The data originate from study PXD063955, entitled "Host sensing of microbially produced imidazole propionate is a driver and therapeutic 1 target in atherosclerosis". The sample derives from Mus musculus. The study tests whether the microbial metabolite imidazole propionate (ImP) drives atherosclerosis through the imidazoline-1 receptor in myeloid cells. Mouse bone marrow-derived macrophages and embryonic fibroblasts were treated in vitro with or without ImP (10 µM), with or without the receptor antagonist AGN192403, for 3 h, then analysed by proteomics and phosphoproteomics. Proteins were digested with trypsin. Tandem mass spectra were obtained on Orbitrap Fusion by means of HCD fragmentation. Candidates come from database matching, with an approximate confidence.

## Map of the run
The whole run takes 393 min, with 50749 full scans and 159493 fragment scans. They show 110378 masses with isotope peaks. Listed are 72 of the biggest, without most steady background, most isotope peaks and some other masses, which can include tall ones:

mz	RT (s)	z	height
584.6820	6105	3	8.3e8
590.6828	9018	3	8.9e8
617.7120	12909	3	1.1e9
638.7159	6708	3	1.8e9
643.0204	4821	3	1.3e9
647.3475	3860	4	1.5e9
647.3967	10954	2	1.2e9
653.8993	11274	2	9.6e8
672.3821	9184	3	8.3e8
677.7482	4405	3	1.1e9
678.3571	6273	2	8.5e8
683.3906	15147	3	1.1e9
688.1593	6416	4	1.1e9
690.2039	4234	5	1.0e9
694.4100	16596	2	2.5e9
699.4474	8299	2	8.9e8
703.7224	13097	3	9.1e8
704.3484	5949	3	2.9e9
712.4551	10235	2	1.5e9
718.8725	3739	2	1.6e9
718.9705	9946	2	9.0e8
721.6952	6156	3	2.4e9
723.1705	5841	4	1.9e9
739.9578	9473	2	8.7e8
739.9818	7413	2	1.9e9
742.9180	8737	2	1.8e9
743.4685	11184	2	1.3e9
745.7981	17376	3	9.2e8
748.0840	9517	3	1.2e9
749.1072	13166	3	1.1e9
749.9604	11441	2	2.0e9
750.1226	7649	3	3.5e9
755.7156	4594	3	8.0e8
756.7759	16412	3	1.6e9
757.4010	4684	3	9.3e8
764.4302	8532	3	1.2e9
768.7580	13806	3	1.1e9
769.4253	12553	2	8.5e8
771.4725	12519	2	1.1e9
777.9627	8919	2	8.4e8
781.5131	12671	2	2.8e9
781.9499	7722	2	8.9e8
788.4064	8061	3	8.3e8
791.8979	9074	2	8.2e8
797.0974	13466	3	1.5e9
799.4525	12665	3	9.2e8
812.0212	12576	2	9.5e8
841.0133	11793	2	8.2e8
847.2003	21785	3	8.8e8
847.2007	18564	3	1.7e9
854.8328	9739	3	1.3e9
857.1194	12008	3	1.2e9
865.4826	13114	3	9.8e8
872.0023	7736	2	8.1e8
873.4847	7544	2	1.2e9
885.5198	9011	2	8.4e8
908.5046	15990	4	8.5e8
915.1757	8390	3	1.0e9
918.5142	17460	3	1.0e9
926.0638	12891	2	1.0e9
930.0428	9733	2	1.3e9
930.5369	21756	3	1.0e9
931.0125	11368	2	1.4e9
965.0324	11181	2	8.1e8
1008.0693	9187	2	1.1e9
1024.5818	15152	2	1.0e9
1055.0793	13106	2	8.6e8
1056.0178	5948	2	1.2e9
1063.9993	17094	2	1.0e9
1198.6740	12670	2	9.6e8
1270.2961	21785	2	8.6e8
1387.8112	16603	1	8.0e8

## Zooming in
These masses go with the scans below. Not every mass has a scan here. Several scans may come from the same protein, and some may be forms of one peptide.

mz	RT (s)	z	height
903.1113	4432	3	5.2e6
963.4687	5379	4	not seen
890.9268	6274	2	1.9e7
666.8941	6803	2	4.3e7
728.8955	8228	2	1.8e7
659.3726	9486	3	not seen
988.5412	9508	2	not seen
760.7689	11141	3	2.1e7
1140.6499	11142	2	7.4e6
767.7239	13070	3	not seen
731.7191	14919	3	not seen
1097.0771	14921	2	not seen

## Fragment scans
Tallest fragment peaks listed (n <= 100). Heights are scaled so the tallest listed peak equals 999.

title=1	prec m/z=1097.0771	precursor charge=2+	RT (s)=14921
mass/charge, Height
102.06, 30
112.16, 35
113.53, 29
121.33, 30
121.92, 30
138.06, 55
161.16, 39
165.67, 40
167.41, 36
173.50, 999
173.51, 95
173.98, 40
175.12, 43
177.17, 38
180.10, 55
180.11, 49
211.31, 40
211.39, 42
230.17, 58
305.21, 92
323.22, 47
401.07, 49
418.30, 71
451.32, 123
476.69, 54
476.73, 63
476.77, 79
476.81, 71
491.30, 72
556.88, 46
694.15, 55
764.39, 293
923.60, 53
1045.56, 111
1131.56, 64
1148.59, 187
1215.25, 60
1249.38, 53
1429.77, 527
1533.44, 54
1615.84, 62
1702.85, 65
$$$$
Assignments:
* 1429.77 = y13
* 764.39 = b4
* 1148.59 = y10
* 1045.56 = b7
* 305.21 = intact tag
* 491.30 = b1
* 1702.85 = y16
* 1131.56 = y10-NH3
* 1615.84 = y15
* 175.12 = y1
Proposed peptides:
1) (+304.21)-WSADPLAPGAFC(+57.02)TQIVR (0.90)
Protein: AHNAK nucleoprotein 2 (Ahnak2, A0A7N9VR94)

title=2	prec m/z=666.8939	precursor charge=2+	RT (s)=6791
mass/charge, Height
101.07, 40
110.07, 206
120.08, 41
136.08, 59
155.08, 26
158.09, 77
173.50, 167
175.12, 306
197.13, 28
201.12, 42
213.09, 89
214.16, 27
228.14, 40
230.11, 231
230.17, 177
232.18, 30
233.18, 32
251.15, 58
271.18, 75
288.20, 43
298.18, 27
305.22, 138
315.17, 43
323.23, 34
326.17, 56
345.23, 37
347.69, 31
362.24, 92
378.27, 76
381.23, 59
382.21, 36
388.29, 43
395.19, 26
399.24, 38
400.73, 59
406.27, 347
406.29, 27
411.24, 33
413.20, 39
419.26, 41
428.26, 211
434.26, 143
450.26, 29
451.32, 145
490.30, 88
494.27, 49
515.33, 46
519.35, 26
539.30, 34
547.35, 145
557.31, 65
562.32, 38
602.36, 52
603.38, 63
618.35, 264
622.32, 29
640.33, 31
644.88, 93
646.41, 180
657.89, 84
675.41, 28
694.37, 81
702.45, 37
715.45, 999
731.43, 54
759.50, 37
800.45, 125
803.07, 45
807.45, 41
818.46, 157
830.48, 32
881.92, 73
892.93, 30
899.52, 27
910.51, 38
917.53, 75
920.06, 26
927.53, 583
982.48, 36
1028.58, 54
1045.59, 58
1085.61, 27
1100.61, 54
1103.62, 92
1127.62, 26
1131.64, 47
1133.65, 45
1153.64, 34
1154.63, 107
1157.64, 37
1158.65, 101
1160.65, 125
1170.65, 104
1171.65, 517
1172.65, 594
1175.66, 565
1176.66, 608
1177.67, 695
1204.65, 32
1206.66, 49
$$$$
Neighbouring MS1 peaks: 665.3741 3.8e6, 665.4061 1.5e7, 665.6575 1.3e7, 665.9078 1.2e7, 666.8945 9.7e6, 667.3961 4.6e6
Assignments:
* 715.45 = y6
* 927.53 = y8
* 406.27 = b1
* 175.12 = y1
* 618.35 = b3
* 818.46 = b5
* 305.22 = intact tag
* 800.45 = b5-H2O
* 657.89 = p-H2O++
* 158.09 = y1-NH3
* 378.27 = a1
* 917.53 = b6
* 271.18 = y2-NH3
* 1045.59 = b7
* 326.17 = int PDL
* 731.43 = b4
* 602.36 = y5
* 515.33 = y4
* 288.20 = y2
* 315.17 = int SVQ
* 101.07 = imm Q
* 413.20 = int PDLS
* 399.24 = y3-NH3
* 910.51 = y8-NH3
* 830.48 = y7
* 899.52 = b6-H2O
Proposed peptides:
1) (+304.21)-TPDLSVQLR (0.99)
Protein: AHNAK nucleoprotein 2 (Ahnak2, A0A7N9VR94)

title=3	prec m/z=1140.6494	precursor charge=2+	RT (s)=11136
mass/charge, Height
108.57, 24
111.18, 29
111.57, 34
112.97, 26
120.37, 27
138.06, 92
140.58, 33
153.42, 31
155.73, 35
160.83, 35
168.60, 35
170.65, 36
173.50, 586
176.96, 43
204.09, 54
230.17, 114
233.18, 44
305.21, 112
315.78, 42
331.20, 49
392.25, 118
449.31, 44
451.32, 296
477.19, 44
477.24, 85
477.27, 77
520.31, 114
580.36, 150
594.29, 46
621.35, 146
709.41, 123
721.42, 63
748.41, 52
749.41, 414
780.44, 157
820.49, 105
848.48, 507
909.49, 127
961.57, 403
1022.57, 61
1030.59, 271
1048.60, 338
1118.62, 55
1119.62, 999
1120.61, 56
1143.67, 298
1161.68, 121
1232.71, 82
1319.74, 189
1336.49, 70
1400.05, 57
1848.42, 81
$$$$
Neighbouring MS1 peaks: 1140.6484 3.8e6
Assignments:
* 1119.62 = y7
* 848.48 = b5
* 749.41 = b4
* 961.57 = b6
* 1048.60 = b7
* 1143.67 = b8-H2O
* 451.32 = y1
* 1030.59 = b7-H2O
* 1319.74 = y9
* 780.44 = y4
* 580.36 = y2
* 621.35 = b3
* 909.49 = y5
* 709.41 = y3
* 1161.68 = b8
* 392.25 = b1
* 520.31 = b2
* 305.21 = intact tag
* 820.49 = a5
* 1232.71 = y8
* 721.42 = a4
* 1022.57 = y6
Proposed peptides:
1) (+304.21)-SQTQVISIPLEAEEK(+304.21) (0.99)
Protein: AHNAK nucleoprotein 2 (Ahnak2, A0A7N9VR94)

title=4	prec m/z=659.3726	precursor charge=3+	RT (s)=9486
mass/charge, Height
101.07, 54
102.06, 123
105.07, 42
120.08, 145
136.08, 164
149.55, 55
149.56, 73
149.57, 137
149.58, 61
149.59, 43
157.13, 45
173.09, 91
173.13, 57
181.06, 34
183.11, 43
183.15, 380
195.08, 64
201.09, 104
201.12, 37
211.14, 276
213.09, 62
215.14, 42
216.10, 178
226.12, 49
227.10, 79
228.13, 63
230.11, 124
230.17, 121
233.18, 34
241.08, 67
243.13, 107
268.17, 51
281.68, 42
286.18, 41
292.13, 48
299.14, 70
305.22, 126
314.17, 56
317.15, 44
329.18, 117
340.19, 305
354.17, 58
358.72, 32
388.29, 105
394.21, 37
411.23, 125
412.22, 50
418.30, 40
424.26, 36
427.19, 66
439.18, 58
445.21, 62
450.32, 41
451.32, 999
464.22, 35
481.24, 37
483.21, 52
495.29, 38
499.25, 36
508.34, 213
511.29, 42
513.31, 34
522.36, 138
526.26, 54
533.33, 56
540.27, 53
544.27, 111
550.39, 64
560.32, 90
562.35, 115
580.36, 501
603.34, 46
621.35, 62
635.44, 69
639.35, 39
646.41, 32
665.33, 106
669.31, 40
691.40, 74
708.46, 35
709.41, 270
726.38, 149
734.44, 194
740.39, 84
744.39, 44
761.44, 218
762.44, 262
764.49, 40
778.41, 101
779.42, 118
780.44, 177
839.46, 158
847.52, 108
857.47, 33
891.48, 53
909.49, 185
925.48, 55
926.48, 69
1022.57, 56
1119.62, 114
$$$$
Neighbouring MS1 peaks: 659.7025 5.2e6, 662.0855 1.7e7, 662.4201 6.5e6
Compared with scan 3, this peptide measures about 304.19 Da lighter. Recurring here: scan 3's y1, y2, y3, y4, y5, y6 and y7. Shifted by that mass: scan 3's b7 to 744.39.
Assignments:
* 451.32 = y1
* 580.36 = y2
* 340.19 = int PLE
* 709.41 = y3
* 762.44 = y4-H2O
* 909.49 = y5
* 216.10 = b2
* 780.44 = y4
* 839.46 = b8-H2O
* 726.38 = b7-H2O
* 305.22 = intact tag
* 411.23 = int PLEA
* 102.06 = imm E
* 329.18 = int TQV
* 562.35 = y2-H2O
* 1119.62 = y7
* 544.27 = b5
* 560.32 = y7++
* 691.40 = y3-H2O
* 299.14 = b3-H2O
* 427.19 = b4-H2O
* 445.21 = b4
* 314.17 = int LEA
* 1022.57 = y6
* 101.07 = imm Q
* 526.26 = b5-H2O
* 891.48 = y5-H2O
* 540.27 = int PLEAE
* 317.15 = b3
* 744.39 = b7
* 281.68 = y2-H2O++
* 669.31 = int PLEAEE
* 639.35 = b6-H2O
* 857.47 = b8
Proposed peptides:
1) SQTQVISIPLEAEEK(+304.21) (0.90)
Protein: AHNAK nucleoprotein 2 (Ahnak2, A0A7N9VR94)

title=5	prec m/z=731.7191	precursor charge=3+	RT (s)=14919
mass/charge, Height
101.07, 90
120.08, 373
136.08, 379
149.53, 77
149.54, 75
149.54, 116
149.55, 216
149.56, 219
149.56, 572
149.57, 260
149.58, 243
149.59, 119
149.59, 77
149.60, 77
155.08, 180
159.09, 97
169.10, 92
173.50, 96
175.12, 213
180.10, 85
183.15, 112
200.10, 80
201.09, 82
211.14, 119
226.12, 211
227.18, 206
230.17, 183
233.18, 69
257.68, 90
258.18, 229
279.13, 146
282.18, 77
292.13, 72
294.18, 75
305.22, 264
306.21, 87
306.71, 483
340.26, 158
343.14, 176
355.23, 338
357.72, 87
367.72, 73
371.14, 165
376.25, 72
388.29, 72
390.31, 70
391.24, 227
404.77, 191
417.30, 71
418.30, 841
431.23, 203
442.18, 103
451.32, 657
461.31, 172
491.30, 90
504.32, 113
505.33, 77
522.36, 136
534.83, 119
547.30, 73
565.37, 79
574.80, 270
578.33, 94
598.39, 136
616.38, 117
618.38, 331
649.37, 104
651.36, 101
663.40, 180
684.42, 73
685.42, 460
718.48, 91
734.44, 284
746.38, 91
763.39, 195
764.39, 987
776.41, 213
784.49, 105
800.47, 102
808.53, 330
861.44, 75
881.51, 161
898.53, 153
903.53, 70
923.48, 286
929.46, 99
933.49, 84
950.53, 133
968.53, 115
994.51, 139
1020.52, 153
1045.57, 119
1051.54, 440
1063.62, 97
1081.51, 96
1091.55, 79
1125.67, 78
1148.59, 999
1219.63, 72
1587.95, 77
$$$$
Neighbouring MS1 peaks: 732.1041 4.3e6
Same neutral mass as scan 1, in a different charge state and at about the same time. Shared peaks include scan 1's b1, b4, b7, y1 and y10.
Assignments:
* 1148.59 = y10
* 764.39 = b4
* 1051.54 = y9
* 120.08 = imm F
* 923.48 = y7
* 574.80 = y10++
* 305.22 = intact tag
* 175.12 = y1
* 776.41 = y6
* 226.12 = int APG
* 994.51 = y8
* 1045.57 = b7
* 616.38 = y5
* 649.37 = b3
* 159.09 = imm W
* 578.33 = b2
* 746.38 = b4-H2O
* 101.07 = imm Q
* 491.30 = b1
* 282.18 = int PLA
* 861.44 = b5
* 1219.63 = y11
Proposed peptides:
1) (+304.21)-WSADPLAPGAFC(+57.02)TQIVR (0.99)
Protein: AHNAK nucleoprotein 2 (Ahnak2, A0A7N9VR94)
Probably co-isolated: (+304.21)-IPPPVIM(+15.99)VQNVSFK(+304.21)/3 at m/z 731.77, with y1 451.32, y2 598.39, y3 685.42, y4 784.49, b5 808.53, y5 898.53, y7 1125.67

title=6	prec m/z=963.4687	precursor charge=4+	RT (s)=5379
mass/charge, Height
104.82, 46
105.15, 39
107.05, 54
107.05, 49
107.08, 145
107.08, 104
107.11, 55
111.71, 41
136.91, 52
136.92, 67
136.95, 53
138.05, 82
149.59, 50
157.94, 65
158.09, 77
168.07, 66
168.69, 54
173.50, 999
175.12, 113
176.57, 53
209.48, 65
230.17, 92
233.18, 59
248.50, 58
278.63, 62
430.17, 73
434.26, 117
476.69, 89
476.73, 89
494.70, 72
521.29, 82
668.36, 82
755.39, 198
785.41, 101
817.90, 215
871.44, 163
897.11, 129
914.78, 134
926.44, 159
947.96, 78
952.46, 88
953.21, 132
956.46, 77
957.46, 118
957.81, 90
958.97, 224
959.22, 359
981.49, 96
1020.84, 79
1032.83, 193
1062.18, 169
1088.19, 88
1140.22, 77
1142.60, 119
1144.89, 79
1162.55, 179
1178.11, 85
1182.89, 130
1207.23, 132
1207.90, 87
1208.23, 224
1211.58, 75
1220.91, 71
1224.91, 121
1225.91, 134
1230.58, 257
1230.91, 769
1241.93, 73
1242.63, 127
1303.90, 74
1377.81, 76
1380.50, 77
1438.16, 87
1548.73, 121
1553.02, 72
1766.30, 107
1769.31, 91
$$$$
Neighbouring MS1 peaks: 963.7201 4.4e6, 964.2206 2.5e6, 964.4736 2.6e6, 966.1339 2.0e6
Assignments:
* 959.22 = p-NH3++++
* 958.97 = p-H2O++++
* 817.90 = y17++
* 755.39 = b4
* 1032.83 = y27+++
* 1162.55 = y12
* 871.44 = y23+++
* 897.11 = b19+++
* 1548.73 = y27++
* 957.46 = y25+++
* 434.26 = b1
* 175.12 = y1
* 785.41 = y21+++
* 981.49 = b6
* 521.29 = b2
* 668.36 = b3
* 158.09 = y1-NH3
Proposed peptides:
1) (+304.21)-ESFSPEEEEEAK(+304.21)SEGTSARPGSEAMVASSAR (0.90)
Protein: AHNAK nucleoprotein 2 (Ahnak2, A0A7N9VR94)

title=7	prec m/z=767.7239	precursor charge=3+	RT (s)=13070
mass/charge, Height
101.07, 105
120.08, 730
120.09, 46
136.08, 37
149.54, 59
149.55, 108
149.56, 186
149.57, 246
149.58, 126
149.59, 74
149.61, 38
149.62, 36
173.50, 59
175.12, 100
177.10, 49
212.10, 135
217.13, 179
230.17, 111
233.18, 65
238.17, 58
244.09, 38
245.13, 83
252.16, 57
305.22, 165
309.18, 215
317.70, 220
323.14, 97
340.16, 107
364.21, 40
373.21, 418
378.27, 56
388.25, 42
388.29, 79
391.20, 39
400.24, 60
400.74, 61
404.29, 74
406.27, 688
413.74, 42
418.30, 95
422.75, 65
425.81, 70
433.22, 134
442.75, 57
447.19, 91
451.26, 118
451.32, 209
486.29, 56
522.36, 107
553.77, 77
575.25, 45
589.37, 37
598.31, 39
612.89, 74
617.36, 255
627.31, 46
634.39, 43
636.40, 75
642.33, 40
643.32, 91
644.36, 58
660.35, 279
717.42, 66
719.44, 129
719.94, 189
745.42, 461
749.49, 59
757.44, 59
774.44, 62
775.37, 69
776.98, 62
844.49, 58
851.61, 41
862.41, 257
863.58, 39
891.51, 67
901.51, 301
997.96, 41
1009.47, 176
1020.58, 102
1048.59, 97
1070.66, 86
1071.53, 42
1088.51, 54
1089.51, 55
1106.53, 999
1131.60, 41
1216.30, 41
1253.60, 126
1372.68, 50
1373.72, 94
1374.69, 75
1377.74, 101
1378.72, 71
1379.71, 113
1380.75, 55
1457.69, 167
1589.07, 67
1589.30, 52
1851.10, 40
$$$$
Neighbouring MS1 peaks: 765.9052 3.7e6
Assignments:
* 1106.53 = y10
* 120.08 = imm F
* 406.27 = b1
* 745.42 = b4
* 901.51 = b6
* 660.35 = y6
* 862.41 = y8
* 617.36 = b3
* 1009.47 = y9
* 1457.69 = y13
* 305.22 = intact tag
* 212.10 = int PN
* 433.22 = y4
* 1253.60 = y11
* 340.16 = int PNQ
* 101.07 = imm Q
* 175.12 = y1
* 1048.59 = b7
* 447.19 = int PFSD
* 643.32 = y6-NH3
* 245.13 = y2-NH3
* 553.77 = y10++
* 775.37 = y7
* 717.42 = a4
* 844.49 = b5
* 378.27 = a1
* 1089.51 = y10-NH3
* 1088.51 = y10-H2O
* 627.31 = y11++
* 575.25 = int PFSDQ
* 642.33 = y6-H2O
* 244.09 = int DQ
* 589.37 = a3
Proposed peptides:
1) (+304.21)-TPNQVGFFPFSDQVGNSR (0.99)
Protein: AHNAK nucleoprotein 2 (Ahnak2, A0A7N9VR94)

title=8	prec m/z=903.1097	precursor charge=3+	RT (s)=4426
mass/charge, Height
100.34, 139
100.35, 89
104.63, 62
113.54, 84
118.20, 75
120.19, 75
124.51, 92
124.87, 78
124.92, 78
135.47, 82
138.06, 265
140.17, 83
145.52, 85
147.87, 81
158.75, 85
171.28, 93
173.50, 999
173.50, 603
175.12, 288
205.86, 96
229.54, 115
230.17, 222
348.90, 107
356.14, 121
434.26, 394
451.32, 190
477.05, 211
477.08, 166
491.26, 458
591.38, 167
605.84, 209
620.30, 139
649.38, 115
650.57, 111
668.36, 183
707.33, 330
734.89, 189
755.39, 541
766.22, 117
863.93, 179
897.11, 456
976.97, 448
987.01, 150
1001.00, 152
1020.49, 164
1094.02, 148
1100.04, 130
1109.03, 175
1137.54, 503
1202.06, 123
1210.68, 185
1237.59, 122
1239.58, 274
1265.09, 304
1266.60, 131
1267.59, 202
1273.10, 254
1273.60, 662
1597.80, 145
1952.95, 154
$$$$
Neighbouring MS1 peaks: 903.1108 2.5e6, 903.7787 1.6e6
Compared with scan 6, the neutral mass is about 1143.54 Da lighter. The peaks in common include scan 6's b1, b3, b4 and y1. Shifted by that mass, divided by the ion's charge: scan 6's y27++ to 976.97 (y15++ here).
Assignments:
* 755.39 = b4
* 1137.54 = b15++
* 491.26 = y5
* 897.11 = p-H2O+++
* 976.97 = y15++
* 434.26 = b1
* 707.33 = y7
* 175.12 = y1
* 1239.58 = b8
* 605.84 = y9++
* 734.89 = y11++
* 1210.68 = y9
* 668.36 = b3
* 863.93 = y13++
* 1109.03 = b14++
* 591.38 = int AK(+304.21)S
* 1020.49 = y16++
* 1952.95 = y15
* 1001.00 = b12++
* 1094.02 = y17++
* 1597.80 = y12
* 620.30 = y6
* 1100.04 = b14-H2O++
* 356.14 = int PEE
* 649.38 = int K(+304.21)SE
Proposed peptides:
1) (+304.21)-ESFSPEEEEEAK(+304.21)SEGTSAR (0.99)
Protein: AHNAK nucleoprotein 2 (Ahnak2, A0A7N9VR94)

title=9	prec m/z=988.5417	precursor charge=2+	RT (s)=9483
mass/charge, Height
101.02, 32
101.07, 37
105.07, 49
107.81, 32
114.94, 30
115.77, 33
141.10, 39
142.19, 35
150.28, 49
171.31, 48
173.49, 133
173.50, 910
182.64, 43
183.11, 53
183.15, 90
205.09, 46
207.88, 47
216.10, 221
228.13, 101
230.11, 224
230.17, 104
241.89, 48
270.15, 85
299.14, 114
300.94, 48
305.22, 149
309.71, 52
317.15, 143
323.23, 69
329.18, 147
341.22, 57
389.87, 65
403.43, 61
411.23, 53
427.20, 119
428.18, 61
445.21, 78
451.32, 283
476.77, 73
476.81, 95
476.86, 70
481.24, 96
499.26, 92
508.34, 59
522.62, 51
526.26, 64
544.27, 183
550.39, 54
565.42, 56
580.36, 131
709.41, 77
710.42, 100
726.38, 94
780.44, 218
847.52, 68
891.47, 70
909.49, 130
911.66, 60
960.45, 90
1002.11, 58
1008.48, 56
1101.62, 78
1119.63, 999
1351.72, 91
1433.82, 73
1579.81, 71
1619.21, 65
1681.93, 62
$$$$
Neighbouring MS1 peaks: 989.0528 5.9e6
Same neutral mass as scan 4, in a different charge state and at about the same time. Shared peaks include that scan's b4, b5, y1, y2, y3, y4, y5 and y7.
Assignments:
* 1119.63 = y7
* 451.32 = y1
* 230.11 = int QT
* 216.10 = b2
* 780.44 = y4
* 544.27 = b5
* 305.22 = intact tag
* 329.18 = int TQV
* 317.15 = b3
* 580.36 = y2
* 909.49 = y5
* 427.20 = b4-H2O
* 299.14 = b3-H2O
* 228.13 = int QV
* 726.38 = b7-H2O
* 445.21 = b4
* 1101.62 = y7-H2O
* 709.41 = y3
* 526.26 = b5-H2O
* 428.18 = b4-NH3
* 341.22 = int QVI
* 411.23 = int PLEA
* 101.07 = imm Q
Proposed peptides:
1) SQTQVISIPLEAEEK(+304.21) (0.99)
Protein: AHNAK nucleoprotein 2 (Ahnak2, A0A7N9VR94)

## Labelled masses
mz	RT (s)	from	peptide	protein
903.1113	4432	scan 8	(+304.21)-ESFSPEEEEEAK(+304.21)SEGTSAR	Ahnak2
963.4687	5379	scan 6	(+304.21)-ESFSPEEEEEAK(+304.21)SEGTSARPGSEAMVASSAR	Ahnak2
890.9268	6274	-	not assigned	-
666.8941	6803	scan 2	(+304.21)-TPDLSVQLR	Ahnak2
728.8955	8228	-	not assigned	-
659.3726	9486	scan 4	SQTQVISIPLEAEEK(+304.21)	Ahnak2
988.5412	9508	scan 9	SQTQVISIPLEAEEK(+304.21)	Ahnak2
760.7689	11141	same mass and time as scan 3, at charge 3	(+304.21)-SQTQVISIPLEAEEK(+304.21)	Ahnak2
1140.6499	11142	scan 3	(+304.21)-SQTQVISIPLEAEEK(+304.21)	Ahnak2
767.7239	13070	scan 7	(+304.21)-TPNQVGFFPFSDQVGNSR	Ahnak2
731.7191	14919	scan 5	(+304.21)-WSADPLAPGAFC(+57.02)TQIVR	Ahnak2
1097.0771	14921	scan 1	(+304.21)-WSADPLAPGAFC(+57.02)TQIVR	Ahnak2

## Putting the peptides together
- Scans 1, 2, 3, 4, 5, 6, 7, 8 and 9: 6 peptides of AHNAK nucleoprotein 2 (Ahnak2, A0A7N9VR94). These scans cover residues 1750-1758, 2537-2554, 2947-2961, 3214-3230 and 3448-3478 of its 3501 residues.